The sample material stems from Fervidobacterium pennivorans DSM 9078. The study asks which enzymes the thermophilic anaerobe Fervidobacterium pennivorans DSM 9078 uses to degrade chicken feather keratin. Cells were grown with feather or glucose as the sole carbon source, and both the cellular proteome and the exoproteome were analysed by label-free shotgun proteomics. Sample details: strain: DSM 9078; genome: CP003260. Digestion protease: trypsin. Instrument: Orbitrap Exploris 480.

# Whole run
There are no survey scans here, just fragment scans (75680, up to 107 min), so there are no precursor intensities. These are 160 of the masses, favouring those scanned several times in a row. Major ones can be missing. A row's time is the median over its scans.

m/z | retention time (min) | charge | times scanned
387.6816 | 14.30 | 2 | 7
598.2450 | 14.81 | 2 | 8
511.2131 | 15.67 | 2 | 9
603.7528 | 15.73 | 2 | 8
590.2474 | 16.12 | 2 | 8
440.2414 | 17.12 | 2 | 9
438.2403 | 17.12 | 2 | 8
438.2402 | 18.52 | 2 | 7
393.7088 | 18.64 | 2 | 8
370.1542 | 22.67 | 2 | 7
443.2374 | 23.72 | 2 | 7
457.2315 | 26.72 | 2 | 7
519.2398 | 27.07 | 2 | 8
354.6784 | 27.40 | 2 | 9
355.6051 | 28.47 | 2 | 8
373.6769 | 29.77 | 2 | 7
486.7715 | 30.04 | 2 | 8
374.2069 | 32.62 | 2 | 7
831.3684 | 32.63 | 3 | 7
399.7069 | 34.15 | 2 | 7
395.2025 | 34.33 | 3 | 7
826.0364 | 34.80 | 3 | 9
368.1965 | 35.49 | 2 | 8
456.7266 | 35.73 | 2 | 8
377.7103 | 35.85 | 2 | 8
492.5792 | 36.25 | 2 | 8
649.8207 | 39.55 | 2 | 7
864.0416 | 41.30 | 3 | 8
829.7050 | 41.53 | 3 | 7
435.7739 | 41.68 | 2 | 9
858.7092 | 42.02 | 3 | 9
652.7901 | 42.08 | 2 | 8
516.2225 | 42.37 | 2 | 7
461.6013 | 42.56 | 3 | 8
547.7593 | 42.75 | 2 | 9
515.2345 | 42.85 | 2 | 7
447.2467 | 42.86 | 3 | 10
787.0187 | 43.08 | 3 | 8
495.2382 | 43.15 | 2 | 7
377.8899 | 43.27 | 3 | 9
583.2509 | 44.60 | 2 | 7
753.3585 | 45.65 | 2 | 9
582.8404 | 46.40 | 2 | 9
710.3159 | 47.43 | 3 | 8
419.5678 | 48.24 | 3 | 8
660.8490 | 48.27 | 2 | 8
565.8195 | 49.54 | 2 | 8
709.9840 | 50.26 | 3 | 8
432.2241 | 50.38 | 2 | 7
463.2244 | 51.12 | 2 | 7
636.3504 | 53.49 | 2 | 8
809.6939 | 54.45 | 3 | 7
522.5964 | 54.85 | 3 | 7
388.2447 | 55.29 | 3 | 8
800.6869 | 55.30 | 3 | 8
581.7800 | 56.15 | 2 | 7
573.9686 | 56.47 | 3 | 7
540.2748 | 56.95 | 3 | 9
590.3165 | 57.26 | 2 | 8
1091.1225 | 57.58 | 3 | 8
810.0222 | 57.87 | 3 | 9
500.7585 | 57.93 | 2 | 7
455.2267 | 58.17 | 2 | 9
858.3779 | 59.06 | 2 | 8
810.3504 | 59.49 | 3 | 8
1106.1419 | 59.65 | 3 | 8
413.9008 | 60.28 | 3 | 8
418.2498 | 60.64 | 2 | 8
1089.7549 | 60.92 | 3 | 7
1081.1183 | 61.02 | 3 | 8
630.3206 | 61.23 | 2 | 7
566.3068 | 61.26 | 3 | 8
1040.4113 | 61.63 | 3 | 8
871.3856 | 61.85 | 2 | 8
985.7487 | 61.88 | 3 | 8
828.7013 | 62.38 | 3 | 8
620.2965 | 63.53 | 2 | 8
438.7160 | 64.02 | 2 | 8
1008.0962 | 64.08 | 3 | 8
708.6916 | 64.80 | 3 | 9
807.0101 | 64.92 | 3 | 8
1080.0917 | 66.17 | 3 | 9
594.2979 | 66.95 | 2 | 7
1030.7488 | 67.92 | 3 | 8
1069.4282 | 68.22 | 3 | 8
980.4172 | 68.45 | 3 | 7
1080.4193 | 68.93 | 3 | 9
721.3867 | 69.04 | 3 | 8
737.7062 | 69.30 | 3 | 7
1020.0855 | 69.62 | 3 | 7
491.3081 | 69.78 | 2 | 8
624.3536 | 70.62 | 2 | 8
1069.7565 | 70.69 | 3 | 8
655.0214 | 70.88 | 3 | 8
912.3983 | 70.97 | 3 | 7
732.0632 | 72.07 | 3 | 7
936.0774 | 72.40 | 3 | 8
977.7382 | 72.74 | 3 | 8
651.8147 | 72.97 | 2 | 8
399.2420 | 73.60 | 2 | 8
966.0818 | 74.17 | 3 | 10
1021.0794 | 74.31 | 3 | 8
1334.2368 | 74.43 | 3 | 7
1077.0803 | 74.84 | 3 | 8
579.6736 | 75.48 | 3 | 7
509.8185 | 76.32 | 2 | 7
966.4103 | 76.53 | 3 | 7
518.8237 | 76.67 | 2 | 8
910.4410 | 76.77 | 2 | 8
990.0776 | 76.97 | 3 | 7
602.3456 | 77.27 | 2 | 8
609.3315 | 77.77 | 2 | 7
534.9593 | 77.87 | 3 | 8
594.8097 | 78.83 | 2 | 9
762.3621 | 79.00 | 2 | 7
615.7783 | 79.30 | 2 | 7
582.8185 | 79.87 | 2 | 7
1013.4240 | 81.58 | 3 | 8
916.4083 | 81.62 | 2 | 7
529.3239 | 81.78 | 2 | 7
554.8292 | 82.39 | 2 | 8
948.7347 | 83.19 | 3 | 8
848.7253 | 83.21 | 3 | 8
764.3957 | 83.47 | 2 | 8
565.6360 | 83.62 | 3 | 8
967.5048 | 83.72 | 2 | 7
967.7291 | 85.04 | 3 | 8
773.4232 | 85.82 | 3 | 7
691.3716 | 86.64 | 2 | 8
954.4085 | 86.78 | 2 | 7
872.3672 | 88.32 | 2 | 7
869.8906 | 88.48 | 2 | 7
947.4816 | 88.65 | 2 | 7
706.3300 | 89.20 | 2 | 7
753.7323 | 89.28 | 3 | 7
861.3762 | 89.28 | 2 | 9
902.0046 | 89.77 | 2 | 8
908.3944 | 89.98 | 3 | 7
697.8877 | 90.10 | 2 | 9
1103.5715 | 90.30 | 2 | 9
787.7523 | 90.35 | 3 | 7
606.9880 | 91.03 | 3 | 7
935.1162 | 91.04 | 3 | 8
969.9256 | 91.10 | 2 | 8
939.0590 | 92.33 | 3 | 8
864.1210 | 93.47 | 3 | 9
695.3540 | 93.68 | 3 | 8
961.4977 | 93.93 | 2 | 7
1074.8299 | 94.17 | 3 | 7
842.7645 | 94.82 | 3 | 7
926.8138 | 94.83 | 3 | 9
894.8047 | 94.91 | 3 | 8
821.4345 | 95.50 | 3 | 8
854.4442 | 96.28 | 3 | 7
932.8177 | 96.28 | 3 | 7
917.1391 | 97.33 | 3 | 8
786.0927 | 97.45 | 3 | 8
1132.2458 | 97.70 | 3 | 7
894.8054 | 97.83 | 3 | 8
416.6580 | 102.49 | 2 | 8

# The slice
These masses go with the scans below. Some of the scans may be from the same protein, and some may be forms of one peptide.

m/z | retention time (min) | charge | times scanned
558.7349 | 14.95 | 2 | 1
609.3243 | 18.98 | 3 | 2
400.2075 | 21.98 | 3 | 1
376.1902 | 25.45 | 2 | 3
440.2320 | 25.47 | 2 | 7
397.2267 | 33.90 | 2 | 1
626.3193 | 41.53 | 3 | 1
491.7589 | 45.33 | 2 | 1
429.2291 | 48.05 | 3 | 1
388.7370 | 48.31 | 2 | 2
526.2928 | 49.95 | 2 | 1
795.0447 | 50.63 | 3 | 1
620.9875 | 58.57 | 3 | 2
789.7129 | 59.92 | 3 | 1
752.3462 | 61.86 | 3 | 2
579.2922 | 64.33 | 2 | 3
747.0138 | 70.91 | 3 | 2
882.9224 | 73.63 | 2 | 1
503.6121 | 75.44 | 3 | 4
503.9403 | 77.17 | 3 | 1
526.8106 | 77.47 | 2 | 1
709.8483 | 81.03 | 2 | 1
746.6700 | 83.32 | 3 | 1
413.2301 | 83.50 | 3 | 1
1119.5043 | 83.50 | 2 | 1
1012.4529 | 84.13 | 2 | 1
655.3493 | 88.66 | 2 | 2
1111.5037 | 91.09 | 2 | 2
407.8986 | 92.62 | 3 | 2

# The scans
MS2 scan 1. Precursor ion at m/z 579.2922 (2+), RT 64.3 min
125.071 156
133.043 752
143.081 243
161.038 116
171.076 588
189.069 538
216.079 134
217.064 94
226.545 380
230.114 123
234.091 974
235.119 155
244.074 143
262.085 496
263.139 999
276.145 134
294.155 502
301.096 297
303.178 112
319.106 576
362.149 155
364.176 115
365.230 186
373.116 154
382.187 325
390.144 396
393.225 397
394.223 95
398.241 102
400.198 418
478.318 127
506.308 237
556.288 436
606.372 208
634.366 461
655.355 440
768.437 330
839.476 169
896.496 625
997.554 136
Matched peaks: 263.139 is y(2) +PF; 400.198 is y(3) +H; 556.288 is y(5) +GV; 655.355 is y(6) +V; 768.437 is y(7) +L; 839.476 is y(8) +A; 896.496 is y(9) +G; 997.554 is y(10) +T; 262.085 is b(2) +C[Carbamidomethyl]T; 319.106 is b(3) +G; 390.144 is b(4) +A; 382.187 is y(3)-18; 244.074 is b(2)-18; 301.096 is b(3)-18; 133.043 is a(1); 234.091 is a(2); 362.149 is a(4); 230.114 is internal TGA; 235.119 is internal HP; 294.155 is internal GVH; 393.225 is internal VGVH
Proposed sequence: C[Carbamidomethyl]TGALVGVHPF
Assignment confidence: almost certain
Source protein: L-glutamate gamma-semialdehyde dehydrogenase (Ferpe_1995, H9UEV0)

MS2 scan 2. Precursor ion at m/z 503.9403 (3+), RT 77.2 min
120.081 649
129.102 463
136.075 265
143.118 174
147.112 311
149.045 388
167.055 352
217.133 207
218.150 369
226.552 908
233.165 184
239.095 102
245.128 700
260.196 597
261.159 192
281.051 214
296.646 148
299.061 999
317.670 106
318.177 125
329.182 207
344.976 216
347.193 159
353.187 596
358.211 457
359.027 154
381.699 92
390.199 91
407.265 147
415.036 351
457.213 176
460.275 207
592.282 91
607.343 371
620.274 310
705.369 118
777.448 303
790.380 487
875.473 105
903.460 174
Matched peaks: 147.112 is y(1) +K; 218.150 is y(2) +A; 347.193 is y(3) +Q[Deamidated]; 460.275 is y(4) +L; 607.343 is y(5) +F; 777.448 is y(7) +GL; 457.213 is b(5); 620.274 is b(6) +Y; 790.380 is b(8) +LG; 903.460 is b(9) +L; 129.102 is y(1)-18; 329.182 is y(3)-18; 592.282 is a(6); 875.473 is a(9); 318.177 is internal GLF; 390.199 is internal FLQ[Deamidated]; 120.081 is F immonium; 136.075 is Y immonium
Proposed sequence: AGGRDYLGLFLQ[Deamidated]AK
Assignment confidence: almost certain
Source protein: L-glutamate gamma-semialdehyde dehydrogenase (Ferpe_1995, H9UEV0)

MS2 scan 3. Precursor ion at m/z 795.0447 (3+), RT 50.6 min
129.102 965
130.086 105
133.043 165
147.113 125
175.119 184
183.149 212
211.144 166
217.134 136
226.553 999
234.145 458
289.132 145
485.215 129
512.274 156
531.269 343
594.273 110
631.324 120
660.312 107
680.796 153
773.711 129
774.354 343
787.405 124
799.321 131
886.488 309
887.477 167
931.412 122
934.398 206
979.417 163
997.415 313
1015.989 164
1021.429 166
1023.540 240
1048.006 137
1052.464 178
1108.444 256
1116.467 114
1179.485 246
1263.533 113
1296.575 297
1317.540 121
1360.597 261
Matched peaks: 147.113 is y(1) +K; 234.145 is y(2) +S; 594.273 is y(6); 1116.467 is y(11); 1263.533 is y(12) +F; 1360.597 is y(13) +P; 680.796 is y(13)^2; 1048.006 is y(21)^2; 289.132 is b(2) +KC[Carbamidomethyl]; 631.324 is b(6); 886.488 is b(9) +VGV; 1023.540 is b(10) +H; 512.274 is b(10)^2; 129.102 is y(1)-18; 130.086 is y(1)-17; 1052.464 is y(11)-64; 773.711 is p-64^3; 133.043 is C(cam) immonium
Proposed sequence: KC[Carbamidomethyl]TGALVGVHPFGGFNM[Oxidation]SGTDSK
Assignment confidence: highly likely
Source protein: L-glutamate gamma-semialdehyde dehydrogenase (Ferpe_1995, H9UEV0)

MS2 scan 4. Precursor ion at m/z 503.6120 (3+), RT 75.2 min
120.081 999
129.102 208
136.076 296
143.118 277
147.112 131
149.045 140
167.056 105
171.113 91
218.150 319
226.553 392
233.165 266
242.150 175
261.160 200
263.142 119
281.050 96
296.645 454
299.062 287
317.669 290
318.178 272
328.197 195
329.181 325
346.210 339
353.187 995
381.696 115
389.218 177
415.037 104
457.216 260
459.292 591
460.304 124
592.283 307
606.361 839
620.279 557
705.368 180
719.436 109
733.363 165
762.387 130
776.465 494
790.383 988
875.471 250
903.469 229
Compared with scan 2, the neutral mass is about 0.98 Da lighter. Shared peaks include scan 2's b(5), b(6), b(8), b(9), y(1) and y(2). Moved by the same mass: that scan's y(3) to 346.210, y(4) to 459.292, y(5) to 606.361, y(7) to 776.465.
Matched peaks: 147.112 is y(1) +K; 218.150 is y(2) +A; 346.210 is y(3) +Q; 459.292 is y(4) +L; 606.361 is y(5) +F; 776.465 is y(7) +GL; 457.216 is b(5); 620.279 is b(6) +Y; 733.363 is b(7) +L; 790.383 is b(8) +G; 903.469 is b(9) +L; 129.102 is y(1)-18; 328.197 is y(3)-18; 329.181 is y(3)-17; 592.283 is a(6); 705.368 is a(7); 762.387 is a(8); 875.471 is a(9); 143.118 is internal LG-28; 171.113 is internal LG; 233.165 is internal LF-28; 242.150 is internal LQ; 261.160 is internal LF; 318.178 is internal GLF; 389.218 is internal FLQ; 120.081 is F immonium; 136.076 is Y immonium
Proposed sequence: AGGRDYLGLFLQAK
Assignment confidence: almost certain
Source protein: L-glutamate gamma-semialdehyde dehydrogenase (Ferpe_1995, H9UEV0)

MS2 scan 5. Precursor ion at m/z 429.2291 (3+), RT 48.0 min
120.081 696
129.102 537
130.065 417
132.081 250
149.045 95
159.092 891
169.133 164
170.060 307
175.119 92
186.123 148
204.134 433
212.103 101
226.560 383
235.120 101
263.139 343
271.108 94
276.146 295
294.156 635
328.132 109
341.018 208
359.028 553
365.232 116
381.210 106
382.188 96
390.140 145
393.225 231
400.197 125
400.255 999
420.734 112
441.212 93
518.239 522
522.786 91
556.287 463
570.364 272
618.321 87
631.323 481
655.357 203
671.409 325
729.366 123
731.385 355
Compared with scan 1, the neutral mass is about 128.10 Da heavier. Recurring here: that scan's y(2), y(3), y(5) and y(6). Shifted by that mass: scan 1's b(4) to 518.239 (b(5) here).
Matched peaks: 263.139 is y(2) +PF; 400.197 is y(3) +H; 556.287 is y(5) +GV; 655.357 is y(6) +V; 518.239 is b(5); 631.323 is b(6) +L; 382.188 is y(3)-18; 294.156 is internal GVH; 393.225 is internal VGVH; 120.081 is F immonium
Proposed sequence: KC[Carbamidomethyl]TGALVGVHPF
Assignment confidence: highly likely
Source protein: L-glutamate gamma-semialdehyde dehydrogenase (Ferpe_1995, H9UEV0)

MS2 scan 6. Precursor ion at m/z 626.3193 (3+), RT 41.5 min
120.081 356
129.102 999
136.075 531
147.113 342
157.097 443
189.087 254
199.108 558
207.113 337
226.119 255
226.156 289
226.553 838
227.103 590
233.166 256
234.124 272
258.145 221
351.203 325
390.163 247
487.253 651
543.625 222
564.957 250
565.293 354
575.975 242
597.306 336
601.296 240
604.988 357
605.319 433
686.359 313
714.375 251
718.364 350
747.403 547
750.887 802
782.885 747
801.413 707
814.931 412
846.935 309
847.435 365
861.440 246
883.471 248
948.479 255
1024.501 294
Matched peaks: 718.364 is y(12)^2; 782.885 is y(13)^2 +E; 846.935 is y(14)^2 +K; 564.957 is y(14)^3; 597.306 is y(15)^3 +P; 157.097 is b(3)^2 +SPK; 861.440 is y(7)-18; 750.887 is y(13)-64^2; 814.931 is y(14)-64^2; 604.988 is p-64^3; 565.293 is y(14)^3 iso1; 605.319 is p-64^3 iso1; 847.435 is y(14)^2 iso1
Proposed sequence: SPKEEAAERLETM[Oxidation]LTR
Assignment confidence: about even
Source protein: Bacterial trigger factor protein (TF) C-terminus (Ferpe_2037, H9UEZ1), if the peptide is right
Further peaks fit a co-eluting peptide: STNFSLNPDQK (2+, m/z 625.80): 147.113 is y(1); 189.087 is b(2); 487.253 is y(4); 601.296 is y(5); 714.375 is y(6); 801.413 is y(7); 948.479 is y(8)

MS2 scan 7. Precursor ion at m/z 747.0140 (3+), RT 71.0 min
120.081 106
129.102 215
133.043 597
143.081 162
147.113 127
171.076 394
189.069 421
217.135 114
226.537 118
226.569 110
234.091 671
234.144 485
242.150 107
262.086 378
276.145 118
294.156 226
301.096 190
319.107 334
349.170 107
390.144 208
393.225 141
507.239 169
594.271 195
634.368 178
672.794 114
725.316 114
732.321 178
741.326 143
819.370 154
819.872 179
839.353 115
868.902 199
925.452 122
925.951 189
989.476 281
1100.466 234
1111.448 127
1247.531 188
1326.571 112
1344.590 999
Relative to scan 1, the neutral mass is about 1081.45 Da heavier. Shared peaks include that scan's b(2), b(3) and b(4). Shifted by that mass: scan 1's y(2) to 1344.590 (y(13) here).
Matched peaks: 147.113 is y(1) +K; 234.144 is y(2) +S; 349.170 is y(3) +D; 507.239 is y(5) +GT; 594.271 is y(6) +S; 725.316 is y(7) +M; 839.353 is y(8) +N; 1100.466 is y(11) +GGF; 1247.531 is y(12) +F; 1344.590 is y(13) +P; 672.794 is y(13)^2; 741.326 is y(14)^2 +H; 819.370 is y(16)^2 +GV; 868.902 is y(17)^2 +V; 925.452 is y(18)^2 +L; 989.476 is y(20)^2 +GA; 262.086 is b(2) +C[Carbamidomethyl]T; 319.107 is b(3) +G; 390.144 is b(4) +A; 129.102 is y(1)-18; 1326.571 is y(13)-18; 732.321 is y(14)-18^2; 301.096 is b(3)-18; 133.043 is a(1); 234.091 is a(2); 242.150 is internal GAL; 294.156 is internal GVH; 393.225 is internal VGVH; 120.081 is F immonium; 819.872 is y(16)^2 iso1; 925.951 is y(18)^2 iso1
Proposed sequence: C[Carbamidomethyl]TGALVGVHPFGGFNMSGTDSK
Assignment confidence: almost certain
Source protein: L-glutamate gamma-semialdehyde dehydrogenase (Ferpe_1995, H9UEV0)

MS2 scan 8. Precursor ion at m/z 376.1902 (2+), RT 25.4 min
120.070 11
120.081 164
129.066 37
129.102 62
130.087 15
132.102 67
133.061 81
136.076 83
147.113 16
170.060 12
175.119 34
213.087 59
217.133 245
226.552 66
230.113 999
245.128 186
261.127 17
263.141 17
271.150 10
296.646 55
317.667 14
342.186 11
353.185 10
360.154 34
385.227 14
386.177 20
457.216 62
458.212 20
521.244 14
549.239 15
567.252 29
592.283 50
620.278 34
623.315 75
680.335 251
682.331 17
Matched peaks: 132.102 is y(1) +L; 623.315 is y(5); 680.335 is y(6) +G; 129.066 is b(2) +AG; 342.186 is b(4) +GR; 457.216 is b(5) +D; 620.278 is b(6) +Y; 592.283 is a(6); 271.150 is internal GGR; 386.177 is internal GGRD; 136.076 is Y immonium
Proposed sequence: AGGRDYL
Assignment confidence: almost certain
Source protein: L-glutamate gamma-semialdehyde dehydrogenase (Ferpe_1995, H9UEV0)

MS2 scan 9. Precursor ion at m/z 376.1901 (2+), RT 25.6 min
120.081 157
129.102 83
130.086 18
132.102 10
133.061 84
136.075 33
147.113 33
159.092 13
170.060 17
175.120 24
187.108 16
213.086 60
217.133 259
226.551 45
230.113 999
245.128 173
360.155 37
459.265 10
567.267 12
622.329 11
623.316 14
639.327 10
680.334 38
Same precursor as scan 8 and at about the same time. Shared peaks include that scan's y(1), y(5) and y(6).
Matched peaks: 132.102 is y(1) +L; 623.316 is y(5); 680.334 is y(6) +G; 136.075 is Y immonium
Proposed sequence: AGGRDYL
Assignment confidence: more likely than not
Source protein: L-glutamate gamma-semialdehyde dehydrogenase (Ferpe_1995, H9UEV0), if the peptide is right

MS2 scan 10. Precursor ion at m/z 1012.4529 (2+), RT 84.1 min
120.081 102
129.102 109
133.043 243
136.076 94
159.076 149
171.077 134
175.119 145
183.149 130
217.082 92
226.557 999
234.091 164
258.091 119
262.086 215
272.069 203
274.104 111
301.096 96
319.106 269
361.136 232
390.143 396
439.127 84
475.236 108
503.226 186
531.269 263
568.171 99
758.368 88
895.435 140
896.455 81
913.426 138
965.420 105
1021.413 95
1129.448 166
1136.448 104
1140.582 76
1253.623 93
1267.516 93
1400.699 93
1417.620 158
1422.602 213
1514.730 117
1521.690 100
Relative to scan 7, this peptide measures about 215.13 Da lighter. The peaks in common include scan 7's b(2), b(3) and b(4). Moved by the same mass: scan 7's y(13) to 1129.448 (y(11) here).
Matched peaks: 1129.448 is y(11); 1422.602 is y(14) +GVH; 1521.690 is y(15) +V; 262.086 is b(2) +C[Carbamidomethyl]T; 319.106 is b(3) +G; 390.143 is b(4) +A; 503.226 is b(5) +L; 895.435 is b(9); 1253.623 is b(13); 1400.699 is b(14) +F; 1514.730 is b(15) +N; 217.082 is y(2)-18; 274.104 is y(3)-18; 361.136 is y(4)-18; 301.096 is b(3)-18; 133.043 is a(1); 234.091 is a(2); 475.236 is a(5); 159.076 is internal TG; 120.081 is F immonium
Proposed sequence: C[Carbamidomethyl]TGALVGVHPFGGFNMSGTD
Assignment confidence: highly likely
Source protein: L-glutamate gamma-semialdehyde dehydrogenase (Ferpe_1995, H9UEV0)

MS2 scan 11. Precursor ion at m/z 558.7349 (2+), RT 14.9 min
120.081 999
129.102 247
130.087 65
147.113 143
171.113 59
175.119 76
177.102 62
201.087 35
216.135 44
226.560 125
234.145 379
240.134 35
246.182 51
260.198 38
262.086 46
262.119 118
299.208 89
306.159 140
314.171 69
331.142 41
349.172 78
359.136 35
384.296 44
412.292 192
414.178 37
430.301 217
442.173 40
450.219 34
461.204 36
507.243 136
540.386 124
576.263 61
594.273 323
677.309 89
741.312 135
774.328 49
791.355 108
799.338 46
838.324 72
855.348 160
Compared with scan 3, the neutral mass is about 1266.66 Da lighter. Recurring here: scan 3's y(1), y(2) and y(6).
Matched peaks: 147.113 is y(1) +K; 234.145 is y(2) +S; 349.172 is y(3) +D; 450.219 is y(4) +T; 507.243 is y(5) +G; 594.273 is y(6) +S; 741.312 is y(7) +M[Oxidation]; 855.348 is y(8) +N; 262.119 is b(3) +GGF; 129.102 is y(1)-18; 130.087 is y(1)-17; 216.135 is y(2)-18; 576.263 is y(6)-18; 677.309 is y(7)-64; 791.355 is y(8)-64; 838.324 is y(8)-17; 359.136 is b(4)-17; 262.086 is internal NM[Oxidation]; 120.081 is F immonium
Proposed sequence: GGFNM[Oxidation]SGTDSK
Assignment confidence: almost certain
Source protein: L-glutamate gamma-semialdehyde dehydrogenase (Ferpe_1995, H9UEV0)

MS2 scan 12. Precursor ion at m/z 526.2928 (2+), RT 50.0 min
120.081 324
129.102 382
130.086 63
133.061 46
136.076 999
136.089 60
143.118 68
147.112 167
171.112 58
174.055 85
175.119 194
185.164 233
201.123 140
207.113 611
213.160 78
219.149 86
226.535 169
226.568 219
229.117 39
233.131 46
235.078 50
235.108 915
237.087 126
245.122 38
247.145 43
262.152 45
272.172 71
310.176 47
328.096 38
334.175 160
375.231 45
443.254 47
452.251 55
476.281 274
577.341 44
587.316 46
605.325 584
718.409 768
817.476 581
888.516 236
Matched peaks: 175.119 is y(1) +R; 262.152 is y(2) +S; 375.231 is y(3) +I; 476.281 is y(4) +T; 605.325 is y(5) +E; 718.409 is y(6) +I; 817.476 is y(7) +V; 888.516 is y(8) +A; 235.108 is b(2) +YA; 334.175 is b(3) +V; 245.122 is y(2)-17; 587.316 is y(5)-18; 207.113 is a(2); 143.118 is internal AV-28; 171.112 is internal AV; 185.164 is internal VI-28; 201.123 is internal IS; 213.160 is internal VI; 136.076 is Y immonium
Proposed sequence: YAVIETISR
Assignment confidence: almost certain
Source protein: Bacterial trigger factor protein (TF) C-terminus (Ferpe_2037, H9UEZ1)

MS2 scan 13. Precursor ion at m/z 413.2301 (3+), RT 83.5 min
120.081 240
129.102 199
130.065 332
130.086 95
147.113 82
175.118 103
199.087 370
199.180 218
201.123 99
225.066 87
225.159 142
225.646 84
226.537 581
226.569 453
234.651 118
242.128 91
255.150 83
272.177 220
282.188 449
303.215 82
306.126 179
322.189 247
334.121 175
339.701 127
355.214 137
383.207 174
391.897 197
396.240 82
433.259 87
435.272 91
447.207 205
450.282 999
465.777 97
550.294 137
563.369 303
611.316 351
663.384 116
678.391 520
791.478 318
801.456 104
Matched peaks: 147.113 is y(1) +K; 303.215 is y(2) +R; 450.282 is y(3) +F; 225.646 is y(3)^2; 563.369 is y(4) +I; 282.188 is y(4)^2; 678.391 is y(5) +D; 339.701 is y(5)^2; 791.478 is y(6) +I; 396.240 is y(6)^2; 334.121 is b(2) +M[Oxidation]W; 447.207 is b(3) +I; 129.102 is y(1)-18; 130.086 is y(1)-17; 433.259 is y(3)-17; 383.207 is b(3)-64; 611.316 is b(5)-64; 306.126 is a(2); 391.897 is p-64^3; 120.081 is F immonium
Proposed sequence: M[Oxidation]WIIDIFRK
Assignment confidence: almost certain
Source protein: Bacterial trigger factor protein (TF) C-terminus (Ferpe_2037, H9UEZ1)

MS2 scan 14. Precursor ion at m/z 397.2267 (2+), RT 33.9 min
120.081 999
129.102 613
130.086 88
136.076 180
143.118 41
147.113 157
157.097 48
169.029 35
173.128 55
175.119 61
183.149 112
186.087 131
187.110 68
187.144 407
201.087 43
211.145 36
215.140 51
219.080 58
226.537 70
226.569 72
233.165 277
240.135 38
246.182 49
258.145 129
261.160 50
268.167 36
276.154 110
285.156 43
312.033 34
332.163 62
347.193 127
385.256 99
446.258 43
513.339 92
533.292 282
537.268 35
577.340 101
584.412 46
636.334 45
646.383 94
Matched peaks: 147.113 is y(1) +K; 276.154 is y(2) +E; 347.193 is y(3) +A; 446.258 is y(4) +V; 533.292 is y(5) +S; 646.383 is y(6) +L; 261.160 is b(2) +FL; 129.102 is y(1)-18; 130.086 is y(1)-17; 258.145 is y(2)-18; 233.165 is a(2); 201.087 is internal AE; 120.081 is F immonium
Proposed sequence: FLSVAEK
Assignment confidence: almost certain
Source protein: D-glucuronyl C5-epimerase C-terminal domain-containing protein (Ferpe_1721, H9UE34)

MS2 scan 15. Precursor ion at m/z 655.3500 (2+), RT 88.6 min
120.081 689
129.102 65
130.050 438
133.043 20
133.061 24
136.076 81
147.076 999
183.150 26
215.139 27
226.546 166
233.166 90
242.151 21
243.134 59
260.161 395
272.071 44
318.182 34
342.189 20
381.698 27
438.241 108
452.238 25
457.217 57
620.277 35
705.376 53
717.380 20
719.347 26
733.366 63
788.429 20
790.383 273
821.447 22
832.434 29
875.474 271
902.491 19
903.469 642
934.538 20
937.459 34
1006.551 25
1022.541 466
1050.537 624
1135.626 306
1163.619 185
Relative to scan 4, this peptide measures about 199.13 Da lighter. The peaks in common include that scan's b(5), b(6), b(7), b(8) and b(9). Moved by the same mass: scan 4's y(3) to 147.076 (y(1) here), y(4) to 260.161 (y(2) here).
Matched peaks: 147.076 is y(1) +Q; 260.161 is y(2) +L; 342.189 is b(4); 457.217 is b(5) +D; 620.277 is b(6) +Y; 733.366 is b(7) +L; 790.383 is b(8) +G; 903.469 is b(9) +L; 452.238 is b(9)^2; 1050.537 is b(10) +F; 1163.619 is b(11) +L; 130.050 is y(1)-17; 242.151 is y(2)-18; 243.134 is y(2)-17; 875.474 is a(9); 1022.541 is a(10); 1135.626 is a(11); 318.182 is internal GLF; 120.081 is F immonium; 136.076 is Y immonium
Proposed sequence: AGGRDYLGLFLQ
Assignment confidence: almost certain
Source protein: L-glutamate gamma-semialdehyde dehydrogenase (Ferpe_1995, H9UEV0)

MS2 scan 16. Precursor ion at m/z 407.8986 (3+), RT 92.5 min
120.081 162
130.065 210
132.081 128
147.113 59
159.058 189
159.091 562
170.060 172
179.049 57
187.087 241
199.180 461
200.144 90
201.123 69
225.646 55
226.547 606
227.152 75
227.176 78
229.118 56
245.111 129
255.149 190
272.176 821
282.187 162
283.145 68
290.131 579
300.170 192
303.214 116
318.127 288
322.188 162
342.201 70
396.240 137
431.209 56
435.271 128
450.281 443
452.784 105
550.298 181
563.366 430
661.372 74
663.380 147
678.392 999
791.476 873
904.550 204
Relative to scan 13, the neutral mass is about 15.99 Da lighter. Shared peaks include scan 13's y(2), y(3), y(3)^2, y(4), y(4)^2, y(5), y(6) and y(6)^2. Moved by the same mass: scan 13's b(2) to 318.127, b(3) to 431.209.
Matched peaks: 147.113 is y(1) +K; 303.214 is y(2) +R; 450.281 is y(3) +F; 225.646 is y(3)^2; 563.366 is y(4) +I; 282.187 is y(4)^2; 678.392 is y(5) +D; 791.476 is y(6) +I; 396.240 is y(6)^2; 452.784 is y(7)^2 +I; 318.127 is b(2) +MW; 431.209 is b(3) +I; 661.372 is y(5)-17; 290.131 is a(2); 199.180 is internal II-28; 201.123 is internal ID-28; 227.176 is internal II; 229.118 is internal ID; 272.176 is internal WI-28; 300.170 is internal WI; 342.201 is internal IID; 120.081 is F immonium; 159.091 is W immonium
Proposed sequence: MWIIDIFRK
Assignment confidence: almost certain
Source protein: Bacterial trigger factor protein (TF) C-terminus (Ferpe_2037, H9UEZ1)

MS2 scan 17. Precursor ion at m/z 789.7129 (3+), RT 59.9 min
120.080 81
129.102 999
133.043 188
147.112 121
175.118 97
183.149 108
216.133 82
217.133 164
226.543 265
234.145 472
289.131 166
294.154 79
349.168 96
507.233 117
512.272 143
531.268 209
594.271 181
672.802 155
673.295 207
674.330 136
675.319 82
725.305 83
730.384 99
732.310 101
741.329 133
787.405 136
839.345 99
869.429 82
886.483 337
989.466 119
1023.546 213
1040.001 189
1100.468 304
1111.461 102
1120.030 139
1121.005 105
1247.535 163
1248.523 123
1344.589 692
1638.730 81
Relative to scan 3, this peptide measures about 16.00 Da lighter. The peaks in common include scan 3's b(2), b(9), b(10), b(10)^2, y(1), y(2) and y(6). Shifted by that mass, divided by the ion's charge: that scan's y(11) to 1100.468, y(12) to 1247.535, y(13) to 1344.589, y(13)^2 to 672.802, y(21)^2 to 1040.001.
Matched peaks: 147.112 is y(1) +K; 234.145 is y(2) +S; 349.168 is y(3) +D; 507.233 is y(5) +GT; 594.271 is y(6) +S; 725.305 is y(7) +M; 839.345 is y(8) +N; 1100.468 is y(11) +GGF; 1247.535 is y(12) +F; 1344.589 is y(13) +P; 672.802 is y(13)^2; 741.329 is y(14)^2 +H; 989.466 is y(20)^2; 1040.001 is y(21)^2 +T; 1120.030 is y(22)^2 +C[Carbamidomethyl]; 289.131 is b(2) +KC[Carbamidomethyl]; 730.384 is b(7); 787.405 is b(8) +G; 886.483 is b(9) +V; 1023.546 is b(10) +H; 512.272 is b(10)^2; 129.102 is y(1)-18; 216.133 is y(2)-18; 732.310 is y(14)-18^2; 294.154 is internal GVH; 120.080 is F immonium; 133.043 is C(cam) immonium
Proposed sequence: KC[Carbamidomethyl]TGALVGVHPFGGFNMSGTDSK
Assignment confidence: almost certain
Source protein: L-glutamate gamma-semialdehyde dehydrogenase (Ferpe_1995, H9UEV0)

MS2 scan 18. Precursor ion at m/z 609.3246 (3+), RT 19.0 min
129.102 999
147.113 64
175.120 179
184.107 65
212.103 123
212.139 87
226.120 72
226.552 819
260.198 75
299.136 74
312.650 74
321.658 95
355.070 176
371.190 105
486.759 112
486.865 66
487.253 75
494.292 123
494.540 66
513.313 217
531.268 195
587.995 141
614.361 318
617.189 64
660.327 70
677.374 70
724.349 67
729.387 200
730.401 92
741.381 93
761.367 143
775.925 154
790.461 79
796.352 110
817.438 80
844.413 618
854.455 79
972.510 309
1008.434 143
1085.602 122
Matched peaks: 175.120 is y(1) +R; 513.313 is y(4) +PQI; 614.361 is y(5) +T; 729.387 is y(6) +D; 844.413 is y(7) +D; 972.510 is y(8) +K; 486.759 is y(8)^2; 1085.602 is y(9) +I; 775.925 is y(13)^2; 321.658 is b(5)^2; 741.381 is b(6) +V; 371.190 is b(6)^2; 854.455 is b(7) +I; 212.139 is b(2)-64; 312.650 is b(5)-18^2; 677.374 is b(6)-64; 724.349 is b(6)-17; 790.461 is b(7)-64; 761.367 is b(13)-17^2; 817.438 is b(14)-18^2; 587.995 is p-64^3; 226.120 is internal PQ
Proposed sequence: KM[Oxidation]HQTVIKDDTPQIR
Assignment confidence: almost certain
Source protein: Large ribosomal subunit protein uL30 (rpmD, H9UD79)

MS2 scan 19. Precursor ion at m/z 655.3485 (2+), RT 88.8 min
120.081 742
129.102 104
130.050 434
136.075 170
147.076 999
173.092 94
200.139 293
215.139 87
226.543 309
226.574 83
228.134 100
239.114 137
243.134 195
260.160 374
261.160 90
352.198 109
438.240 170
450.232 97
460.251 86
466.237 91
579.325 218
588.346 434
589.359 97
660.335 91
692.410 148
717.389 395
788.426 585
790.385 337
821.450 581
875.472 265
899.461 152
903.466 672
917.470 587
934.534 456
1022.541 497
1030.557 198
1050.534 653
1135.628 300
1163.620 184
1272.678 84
The same precursor as scan 15 and at about the same time. Shared peaks include scan 15's b(8), b(9), b(10), b(11), y(1) and y(2).
Matched peaks: 147.076 is y(1) +Q; 260.160 is y(2) +L; 790.385 is b(8); 903.466 is b(9) +L; 1050.534 is b(10) +F; 1163.620 is b(11) +L; 130.050 is y(1)-17; 243.134 is y(2)-17; 875.472 is a(9); 1022.541 is a(10); 1135.628 is a(11); 261.160 is internal LF; 120.081 is F immonium; 136.075 is Y immonium
Proposed sequence: AGGRDYLGLFLQ
Assignment confidence: highly likely
Source protein: L-glutamate gamma-semialdehyde dehydrogenase (Ferpe_1995, H9UEV0)

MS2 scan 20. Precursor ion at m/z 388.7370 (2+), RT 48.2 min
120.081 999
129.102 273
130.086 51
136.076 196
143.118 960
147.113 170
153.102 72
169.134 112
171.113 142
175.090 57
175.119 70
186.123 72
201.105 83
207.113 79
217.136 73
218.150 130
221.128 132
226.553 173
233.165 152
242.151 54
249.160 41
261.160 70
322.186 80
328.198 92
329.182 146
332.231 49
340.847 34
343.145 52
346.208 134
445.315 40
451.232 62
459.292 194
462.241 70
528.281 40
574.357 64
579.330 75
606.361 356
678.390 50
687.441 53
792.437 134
Against scan 4, the neutral mass is about 732.35 Da lighter. Recurring here: scan 4's y(1), y(2), y(3), y(4) and y(5). Moved by the same mass: that scan's b(9) to 171.113 (b(2) here).
Matched peaks: 147.113 is y(1) +K; 218.150 is y(2) +A; 346.208 is y(3) +Q; 459.292 is y(4) +L; 606.361 is y(5) +F; 171.113 is b(2) +GL; 129.102 is y(1)-18; 130.086 is y(1)-17; 328.198 is y(3)-18; 329.182 is y(3)-17; 153.102 is b(2)-18; 143.118 is a(2); 233.165 is internal LF-28; 242.151 is internal LQ; 261.160 is internal LF; 120.081 is F immonium
Proposed sequence: GLFLQAK
Assignment confidence: almost certain
Source protein: L-glutamate gamma-semialdehyde dehydrogenase (Ferpe_1995, H9UEV0)

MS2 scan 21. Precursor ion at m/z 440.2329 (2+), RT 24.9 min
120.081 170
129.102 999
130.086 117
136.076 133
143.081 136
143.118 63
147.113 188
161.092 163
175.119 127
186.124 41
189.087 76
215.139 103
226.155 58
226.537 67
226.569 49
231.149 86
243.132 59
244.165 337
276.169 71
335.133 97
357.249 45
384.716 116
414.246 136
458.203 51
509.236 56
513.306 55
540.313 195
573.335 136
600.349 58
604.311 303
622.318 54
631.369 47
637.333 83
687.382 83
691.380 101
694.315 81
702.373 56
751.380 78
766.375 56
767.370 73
Matched peaks: 147.113 is y(1) +K; 244.165 is y(2) +P; 357.249 is y(3) +L; 691.380 is y(6) +NGY; 189.087 is b(2) +ST; 129.102 is y(1)-18; 130.086 is y(1)-17; 226.155 is y(2)-18; 161.092 is a(2); 335.133 is internal NGY; 136.076 is Y immonium
Proposed sequence: STNGYLPK
Assignment confidence: more likely than not
Other contenders: LETM[Oxidation]LTR (less likely)
Source protein: ABC-type dipeptide transport system, periplasmic component (Ferpe_1837, H9UEE5), if the peptide is right

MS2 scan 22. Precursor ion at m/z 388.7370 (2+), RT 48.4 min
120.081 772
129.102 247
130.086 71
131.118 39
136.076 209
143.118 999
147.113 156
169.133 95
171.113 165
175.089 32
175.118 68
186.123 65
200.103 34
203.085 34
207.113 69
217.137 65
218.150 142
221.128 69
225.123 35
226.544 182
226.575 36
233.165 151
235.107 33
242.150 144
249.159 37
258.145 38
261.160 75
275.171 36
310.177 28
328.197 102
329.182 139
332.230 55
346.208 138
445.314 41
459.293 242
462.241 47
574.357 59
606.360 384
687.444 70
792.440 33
Same precursor as scan 20 and at about the same time. Shared peaks include scan 20's b(2), y(1), y(2), y(3), y(4) and y(5).
Matched peaks: 147.113 is y(1) +K; 218.150 is y(2) +A; 346.208 is y(3) +Q; 459.293 is y(4) +L; 606.360 is y(5) +F; 171.113 is b(2) +GL; 129.102 is y(1)-18; 130.086 is y(1)-17; 328.197 is y(3)-18; 329.182 is y(3)-17; 143.118 is a(2); 200.103 is internal QA; 233.165 is internal LF-28; 242.150 is internal LQ; 261.160 is internal LF; 120.081 is F immonium
Proposed sequence: GLFLQAK
Assignment confidence: almost certain
Source protein: L-glutamate gamma-semialdehyde dehydrogenase (Ferpe_1995, H9UEV0)

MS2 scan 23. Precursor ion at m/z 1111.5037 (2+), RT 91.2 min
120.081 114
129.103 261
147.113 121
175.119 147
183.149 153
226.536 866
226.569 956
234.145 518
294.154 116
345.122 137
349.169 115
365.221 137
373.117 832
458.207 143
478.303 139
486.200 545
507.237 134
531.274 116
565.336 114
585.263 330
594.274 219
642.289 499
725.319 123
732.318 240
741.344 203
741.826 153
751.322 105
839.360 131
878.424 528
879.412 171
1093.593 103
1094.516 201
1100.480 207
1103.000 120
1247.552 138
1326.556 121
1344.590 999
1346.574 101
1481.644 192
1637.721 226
Relative to scan 7, the neutral mass is about 17.03 Da lighter. Recurring here: that scan's y(3), y(5), y(6), y(7), y(8), y(11), y(12) and y(13). Moved by the same mass: scan 7's b(4) to 373.117.
Matched peaks: 147.113 is y(1) +K; 234.145 is y(2) +S; 349.169 is y(3) +D; 507.237 is y(5) +GT; 594.274 is y(6) +S; 725.319 is y(7) +M; 839.360 is y(8) +N; 1100.480 is y(11) +GGF; 1247.552 is y(12) +F; 1344.590 is y(13) +P; 1481.644 is y(14) +H; 1637.721 is y(16) +GV; 373.117 is b(4); 486.200 is b(5) +L; 585.263 is b(6) +V; 642.289 is b(7) +G; 878.424 is b(9) +VH; 129.103 is y(1)-18; 1326.556 is y(13)-18; 732.318 is y(14)-18^2; 345.122 is a(4); 458.207 is a(5); 1103.000 is p-17^2; 294.154 is internal GVH; 120.081 is F immonium
Proposed sequence: C[Pyro-carbamidomethyl]TGALVGVHPFGGFNMSGTDSK
Assignment confidence: more likely than not
Source protein: L-glutamate gamma-semialdehyde dehydrogenase (Ferpe_1995, H9UEV0), if the peptide is right

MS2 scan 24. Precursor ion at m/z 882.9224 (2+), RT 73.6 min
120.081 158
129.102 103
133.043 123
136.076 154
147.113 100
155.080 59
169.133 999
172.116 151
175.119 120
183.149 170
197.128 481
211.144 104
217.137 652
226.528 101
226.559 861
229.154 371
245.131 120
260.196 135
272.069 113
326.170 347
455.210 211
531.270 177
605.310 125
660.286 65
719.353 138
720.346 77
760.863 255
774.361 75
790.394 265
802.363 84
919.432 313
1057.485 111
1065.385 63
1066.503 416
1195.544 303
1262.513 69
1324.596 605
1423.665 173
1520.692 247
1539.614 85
Matched peaks: 147.113 is y(1) +K; 260.196 is y(2) +I; 605.310 is y(5) +SEE; 719.353 is y(6) +N; 790.394 is y(7) +A; 919.432 is y(8) +E; 1066.503 is y(9) +F; 1195.544 is y(10) +E; 1324.596 is y(11) +E; 1423.665 is y(12) +V; 1520.692 is y(13) +P; 760.863 is y(13)^2; 245.131 is b(2) +MI; 129.102 is y(1)-18; 217.137 is a(2); 169.133 is internal PV-28; 183.149 is internal IP-28; 197.128 is internal PV; 211.144 is internal IP; 326.170 is internal PVE; 455.210 is internal PVEE; 120.081 is F immonium
Proposed sequence: MIPVEEFEANSEEIK
Assignment confidence: almost certain
Source protein: Bacterial trigger factor protein (TF) C-terminus (Ferpe_2037, H9UEZ1)

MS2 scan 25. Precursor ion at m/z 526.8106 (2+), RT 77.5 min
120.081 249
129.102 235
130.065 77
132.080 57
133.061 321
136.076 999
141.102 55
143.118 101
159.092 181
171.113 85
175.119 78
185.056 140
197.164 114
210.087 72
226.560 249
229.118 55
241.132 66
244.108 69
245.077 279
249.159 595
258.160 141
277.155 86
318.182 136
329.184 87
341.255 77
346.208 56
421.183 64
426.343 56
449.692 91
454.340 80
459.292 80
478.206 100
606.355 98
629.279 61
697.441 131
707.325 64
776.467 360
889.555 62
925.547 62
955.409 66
Relative to scan 20, this peptide measures about 276.15 Da heavier. The peaks in common include scan 20's y(3), y(4) and y(5).
Matched peaks: 346.208 is y(3) +QAK; 459.292 is y(4) +L; 606.355 is y(5) +F; 776.467 is y(7) +GL; 889.555 is y(8) +L; 277.155 is b(2) +YL; 129.102 is y(1)-18; 329.184 is y(3)-17; 249.159 is a(2); 143.118 is internal LG-28; 171.113 is internal LG; 318.182 is internal GLF; 120.081 is F immonium; 136.076 is Y immonium
Proposed sequence: YLGLFLQAK
Assignment confidence: almost certain
Source protein: L-glutamate gamma-semialdehyde dehydrogenase (Ferpe_1995, H9UEV0)

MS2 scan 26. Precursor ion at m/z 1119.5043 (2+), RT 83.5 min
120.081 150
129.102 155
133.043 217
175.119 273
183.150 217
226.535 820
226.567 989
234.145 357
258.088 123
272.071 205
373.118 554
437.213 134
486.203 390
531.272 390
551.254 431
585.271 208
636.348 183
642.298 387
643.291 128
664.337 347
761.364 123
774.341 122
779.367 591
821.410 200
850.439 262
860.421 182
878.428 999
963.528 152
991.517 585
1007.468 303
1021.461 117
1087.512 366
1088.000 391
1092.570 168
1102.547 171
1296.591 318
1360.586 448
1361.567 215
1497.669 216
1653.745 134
Matched peaks: 234.145 is y(2) +SK; 1360.586 is y(13); 1653.745 is y(16) +GVH; 373.118 is b(4); 486.203 is b(5) +L; 585.271 is b(6) +V; 642.298 is b(7) +G; 878.428 is b(9) +VH; 129.102 is y(1)-18; 1296.591 is y(13)-64; 120.081 is F immonium
Proposed sequence: C[Pyro-carbamidomethyl]TGALVGVHPFGGFNM[Oxidation]SGTDSK
Assignment confidence: less likely
Source protein: L-glutamate gamma-semialdehyde dehydrogenase (Ferpe_1995, H9UEV0), if the peptide is right

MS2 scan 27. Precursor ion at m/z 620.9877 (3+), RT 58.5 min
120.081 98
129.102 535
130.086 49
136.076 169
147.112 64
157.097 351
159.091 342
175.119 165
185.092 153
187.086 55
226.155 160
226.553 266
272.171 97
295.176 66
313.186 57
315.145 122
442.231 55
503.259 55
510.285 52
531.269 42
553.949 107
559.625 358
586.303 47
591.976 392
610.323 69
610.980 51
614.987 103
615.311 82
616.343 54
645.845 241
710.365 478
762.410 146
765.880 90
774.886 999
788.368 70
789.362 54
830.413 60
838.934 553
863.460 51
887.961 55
Matched peaks: 175.119 is y(1) +R; 863.460 is y(7); 510.285 is y(8)^2 +R; 610.323 is y(10)^2 +AE; 645.845 is y(11)^2 +A; 710.365 is y(12)^2 +E; 774.886 is y(13)^2 +E; 838.934 is y(14)^2 +K; 559.625 is y(14)^3; 591.976 is y(15)^3 +P; 185.092 is b(2) +SP; 313.186 is b(3) +K; 157.097 is b(3)^2; 442.231 is b(4) +E; 503.259 is y(4)-17; 765.880 is y(13)-18^2; 830.413 is y(14)-17^2; 295.176 is b(3)-18; 614.987 is p-18^3; 615.311 is p-17^3; 226.155 is internal PK
Proposed sequence: SPKEEAAERLETMLTR
Assignment confidence: almost certain
Source protein: Bacterial trigger factor protein (TF) C-terminus (Ferpe_2037, H9UEZ1)

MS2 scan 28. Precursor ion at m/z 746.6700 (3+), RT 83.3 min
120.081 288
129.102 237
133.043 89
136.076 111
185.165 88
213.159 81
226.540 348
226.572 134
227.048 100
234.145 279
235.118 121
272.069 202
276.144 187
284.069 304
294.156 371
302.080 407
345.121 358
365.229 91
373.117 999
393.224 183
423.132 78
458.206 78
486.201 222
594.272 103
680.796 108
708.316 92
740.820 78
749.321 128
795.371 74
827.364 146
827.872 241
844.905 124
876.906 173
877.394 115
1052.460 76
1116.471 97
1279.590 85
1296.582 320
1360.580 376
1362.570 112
Matched peaks: 234.145 is y(2) +SK; 594.272 is y(6); 1116.471 is y(11); 1360.580 is y(13) +PF; 680.796 is y(13)^2; 749.321 is y(14)^2 +H; 827.364 is y(16)^2 +GV; 876.906 is y(17)^2 +V; 302.080 is b(3) +C[Pyro-carbamidomethyl]TG; 373.117 is b(4) +A; 486.201 is b(5) +L; 129.102 is y(1)-18; 1052.460 is y(11)-64; 1296.582 is y(13)-64; 795.371 is y(16)-64^2; 844.905 is y(17)-64^2; 227.048 is b(2)-18; 284.069 is b(3)-18; 345.121 is a(4); 458.206 is a(5); 185.165 is internal LV-28; 213.159 is internal LV; 235.118 is internal HP; 294.156 is internal GVH; 393.224 is internal VGVH; 120.081 is F immonium; 827.872 is y(16)^2 iso1
Proposed sequence: C[Pyro-carbamidomethyl]TGALVGVHPFGGFNM[Oxidation]SGTDSK
Assignment confidence: about even
Source protein: L-glutamate gamma-semialdehyde dehydrogenase (Ferpe_1995, H9UEV0), if the peptide is right

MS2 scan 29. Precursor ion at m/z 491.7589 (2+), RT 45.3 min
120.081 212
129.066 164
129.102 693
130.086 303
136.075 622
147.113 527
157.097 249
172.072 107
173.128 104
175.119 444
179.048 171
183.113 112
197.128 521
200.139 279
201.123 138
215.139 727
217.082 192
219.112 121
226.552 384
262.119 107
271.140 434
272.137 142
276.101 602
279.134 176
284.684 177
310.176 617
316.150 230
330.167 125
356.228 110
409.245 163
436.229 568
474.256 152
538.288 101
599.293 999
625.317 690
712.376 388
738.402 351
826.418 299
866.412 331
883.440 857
Matched peaks: 175.119 is y(1) +R; 436.229 is y(3) +FN; 599.293 is y(4) +Y; 712.376 is y(5) +L; 826.418 is y(6) +N; 883.440 is y(7) +G; 157.097 is b(2) +VG; 271.140 is b(3) +N; 272.137 is y(2)-17; 866.412 is y(7)-17; 129.102 is a(2); 172.072 is internal GN; 262.119 is internal FN; 120.081 is F immonium; 136.075 is Y immonium
Proposed sequence: VGNLYFNR
Assignment confidence: almost certain
Source protein: L-glutamate gamma-semialdehyde dehydrogenase (Ferpe_1995, H9UEV0)

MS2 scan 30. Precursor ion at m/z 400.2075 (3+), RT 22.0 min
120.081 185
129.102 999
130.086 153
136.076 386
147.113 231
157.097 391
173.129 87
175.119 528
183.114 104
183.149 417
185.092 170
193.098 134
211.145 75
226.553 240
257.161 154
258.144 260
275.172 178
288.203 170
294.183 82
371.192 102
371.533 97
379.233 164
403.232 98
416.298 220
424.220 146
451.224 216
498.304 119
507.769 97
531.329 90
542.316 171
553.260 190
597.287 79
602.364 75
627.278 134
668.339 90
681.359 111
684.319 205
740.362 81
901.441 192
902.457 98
Matched peaks: 147.113 is y(1) +K; 275.172 is y(2) +Q; 553.260 is y(4) +YD; 681.359 is y(5) +K; 901.441 is y(7) +GY; 451.224 is y(7)^2; 507.769 is y(8)^2 +I; 185.092 is b(2) +SP; 129.102 is y(1)-18; 130.086 is y(1)-17; 257.161 is y(2)-18; 258.144 is y(2)-17; 157.097 is a(2); 136.076 is Y immonium
Proposed sequence: SPIGYKYDQK
Assignment confidence: almost certain
Source protein: Large ribosomal subunit protein uL30 (rpmD, H9UD79)

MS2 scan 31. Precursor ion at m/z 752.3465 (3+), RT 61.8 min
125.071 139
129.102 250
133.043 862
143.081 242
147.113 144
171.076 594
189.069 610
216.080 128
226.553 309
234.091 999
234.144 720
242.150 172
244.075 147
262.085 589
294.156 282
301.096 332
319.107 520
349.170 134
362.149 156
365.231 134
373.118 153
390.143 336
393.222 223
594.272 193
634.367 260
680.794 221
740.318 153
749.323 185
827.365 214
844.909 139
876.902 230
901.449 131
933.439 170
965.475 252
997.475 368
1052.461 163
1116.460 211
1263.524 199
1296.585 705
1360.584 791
Relative to scan 7, this peptide measures about 16.00 Da heavier. The peaks in common include that scan's b(2), b(3), b(4), y(1), y(2), y(3) and y(6). Moved by the same mass, divided by the ion's charge: scan 7's y(11) to 1116.460, y(12) to 1263.524, y(13) to 1360.584, y(13)^2 to 680.794, y(14)^2 to 749.323.
Matched peaks: 147.113 is y(1) +K; 234.144 is y(2) +S; 349.170 is y(3) +D; 594.272 is y(6) +SGT; 1116.460 is y(11); 1263.524 is y(12) +F; 1360.584 is y(13) +P; 680.794 is y(13)^2; 749.323 is y(14)^2 +H; 827.365 is y(16)^2 +GV; 876.902 is y(17)^2 +V; 933.439 is y(18)^2 +L; 997.475 is y(20)^2 +GA; 262.085 is b(2) +C[Carbamidomethyl]T; 319.107 is b(3) +G; 390.143 is b(4) +A; 129.102 is y(1)-18; 362.149 is y(7)-18^2; 1052.461 is y(11)-64; 1296.585 is y(13)-64; 740.318 is y(14)-18^2; 901.449 is y(18)-64^2; 965.475 is y(20)-64^2; 244.075 is b(2)-18; 301.096 is b(3)-18; 133.043 is a(1); 234.091 is a(2); 242.150 is internal GAL; 294.156 is internal GVH; 393.222 is internal VGVH
Proposed sequence: C[Carbamidomethyl]TGALVGVHPFGGFNM[Oxidation]SGTDSK
Assignment confidence: almost certain
Source protein: L-glutamate gamma-semialdehyde dehydrogenase (Ferpe_1995, H9UEV0)

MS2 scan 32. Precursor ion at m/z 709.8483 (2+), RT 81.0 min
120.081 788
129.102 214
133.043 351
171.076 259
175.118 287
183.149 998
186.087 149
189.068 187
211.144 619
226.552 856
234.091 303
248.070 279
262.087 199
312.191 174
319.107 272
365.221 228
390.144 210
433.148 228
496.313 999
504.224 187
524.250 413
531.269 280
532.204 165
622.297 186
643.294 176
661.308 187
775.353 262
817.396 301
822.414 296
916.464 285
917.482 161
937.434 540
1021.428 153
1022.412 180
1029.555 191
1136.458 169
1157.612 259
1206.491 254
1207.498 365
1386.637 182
Relative to scan 1, this peptide measures about 261.11 Da heavier. Shared peaks include scan 1's b(2), b(3) and b(4). Moved by the same mass: that scan's y(2) to 524.250 (y(5) here), y(3) to 661.308 (y(6) here), y(5) to 817.396 (y(8) here), y(6) to 916.464 (y(9) here), y(7) to 1029.555 (y(10) here).
Matched peaks: 524.250 is y(5); 661.308 is y(6) +H; 817.396 is y(8) +GV; 916.464 is y(9) +V; 1029.555 is y(10) +L; 1157.612 is y(12) +GA; 262.087 is b(2) +C[Carbamidomethyl]T; 319.107 is b(3) +G; 390.144 is b(4) +A; 133.043 is a(1); 234.091 is a(2); 120.081 is F immonium
Proposed sequence: C[Carbamidomethyl]TGALVGVHPFGGF
Assignment confidence: almost certain
Source protein: L-glutamate gamma-semialdehyde dehydrogenase (Ferpe_1995, H9UEV0)

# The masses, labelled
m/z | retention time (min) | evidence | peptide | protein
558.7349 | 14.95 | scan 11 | GGFNM[Oxidation]SGTDSK | L-glutamate gamma-semialdehyde dehydrogenase (H9UEV0)
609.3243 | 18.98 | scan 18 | KM[Oxidation]HQTVIKDDTPQIR | rpmD
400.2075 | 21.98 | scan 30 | SPIGYKYDQK | rpmD
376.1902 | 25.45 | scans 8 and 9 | AGGRDYL | L-glutamate gamma-semialdehyde dehydrogenase (H9UEV0)
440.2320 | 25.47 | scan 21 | STNGYLPK (uncertain) | ABC-type dipeptide transport system, periplasmic component (H9UEE5), if the peptide is right
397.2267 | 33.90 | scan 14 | FLSVAEK | D-glucuronyl C5-epimerase C-terminal domain-containing protein (H9UE34)
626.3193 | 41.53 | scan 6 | SPKEEAAERLETM[Oxidation]LTR (uncertain) | Bacterial trigger factor protein (TF) C-terminus (H9UEZ1), if the peptide is right
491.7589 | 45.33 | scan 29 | VGNLYFNR | L-glutamate gamma-semialdehyde dehydrogenase (H9UEV0)
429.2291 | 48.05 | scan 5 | KC[Carbamidomethyl]TGALVGVHPF | L-glutamate gamma-semialdehyde dehydrogenase (H9UEV0)
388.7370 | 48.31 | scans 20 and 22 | GLFLQAK | L-glutamate gamma-semialdehyde dehydrogenase (H9UEV0)
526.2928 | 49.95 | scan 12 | YAVIETISR | Bacterial trigger factor protein (TF) C-terminus (H9UEZ1)
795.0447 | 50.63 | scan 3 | KC[Carbamidomethyl]TGALVGVHPFGGFNM[Oxidation]SGTDSK | L-glutamate gamma-semialdehyde dehydrogenase (H9UEV0)
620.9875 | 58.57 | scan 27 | SPKEEAAERLETMLTR | Bacterial trigger factor protein (TF) C-terminus (H9UEZ1)
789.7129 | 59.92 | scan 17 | KC[Carbamidomethyl]TGALVGVHPFGGFNMSGTDSK | L-glutamate gamma-semialdehyde dehydrogenase (H9UEV0)
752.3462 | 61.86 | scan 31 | C[Carbamidomethyl]TGALVGVHPFGGFNM[Oxidation]SGTDSK | L-glutamate gamma-semialdehyde dehydrogenase (H9UEV0)
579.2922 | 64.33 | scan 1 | C[Carbamidomethyl]TGALVGVHPF | L-glutamate gamma-semialdehyde dehydrogenase (H9UEV0)
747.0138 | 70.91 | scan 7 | C[Carbamidomethyl]TGALVGVHPFGGFNMSGTDSK | L-glutamate gamma-semialdehyde dehydrogenase (H9UEV0)
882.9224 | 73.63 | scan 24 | MIPVEEFEANSEEIK | Bacterial trigger factor protein (TF) C-terminus (H9UEZ1)
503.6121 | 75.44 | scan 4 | AGGRDYLGLFLQAK | L-glutamate gamma-semialdehyde dehydrogenase (H9UEV0)
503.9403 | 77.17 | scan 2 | AGGRDYLGLFLQ[Deamidated]AK | L-glutamate gamma-semialdehyde dehydrogenase (H9UEV0)
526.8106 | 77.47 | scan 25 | YLGLFLQAK | L-glutamate gamma-semialdehyde dehydrogenase (H9UEV0)
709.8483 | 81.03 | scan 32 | C[Carbamidomethyl]TGALVGVHPFGGF | L-glutamate gamma-semialdehyde dehydrogenase (H9UEV0)
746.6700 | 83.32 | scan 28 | C[Pyro-carbamidomethyl]TGALVGVHPFGGFNM[Oxidation]SGTDSK (only a guess) | L-glutamate gamma-semialdehyde dehydrogenase (H9UEV0), if the peptide is right
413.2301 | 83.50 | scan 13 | M[Oxidation]WIIDIFRK | Bacterial trigger factor protein (TF) C-terminus (H9UEZ1)
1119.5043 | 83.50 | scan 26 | C[Pyro-carbamidomethyl]TGALVGVHPFGGFNM[Oxidation]SGTDSK (only a guess) | L-glutamate gamma-semialdehyde dehydrogenase (H9UEV0), if the peptide is right
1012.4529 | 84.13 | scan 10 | C[Carbamidomethyl]TGALVGVHPFGGFNMSGTD | L-glutamate gamma-semialdehyde dehydrogenase (H9UEV0)
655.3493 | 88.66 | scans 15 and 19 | AGGRDYLGLFLQ | L-glutamate gamma-semialdehyde dehydrogenase (H9UEV0)
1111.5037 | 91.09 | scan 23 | C[Pyro-carbamidomethyl]TGALVGVHPFGGFNMSGTDSK (uncertain) | L-glutamate gamma-semialdehyde dehydrogenase (H9UEV0), if the peptide is right
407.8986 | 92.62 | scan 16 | MWIIDIFRK | Bacterial trigger factor protein (TF) C-terminus (H9UEZ1)

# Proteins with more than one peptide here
- Scans 1, 2, 3, 4, 5, 7, 8, 10, 11, 15, 17, 19, 20, 22, 25, 29, 31 and 32: 13 peptides of L-glutamate gamma-semialdehyde dehydrogenase (Ferpe_1995, H9UEV0). These scans cover residues 474-518 of its 524 residues. Scans 9, 23, 26 and 28 may belong here too.
- Scans 12, 13, 16, 24 and 27: 4 peptides of Bacterial trigger factor protein (TF) C-terminus (Ferpe_2037, H9UEZ1). These scans cover residues 1-9, 17-32 and 39-62 of its 91 residues. Scan 6 may belong here too.
- Scans 18 and 30: 2 peptides of Large ribosomal subunit protein uL30 (rpmD, H9UD79). These scans cover residues 11-20 and 30-44 of its 61 residues.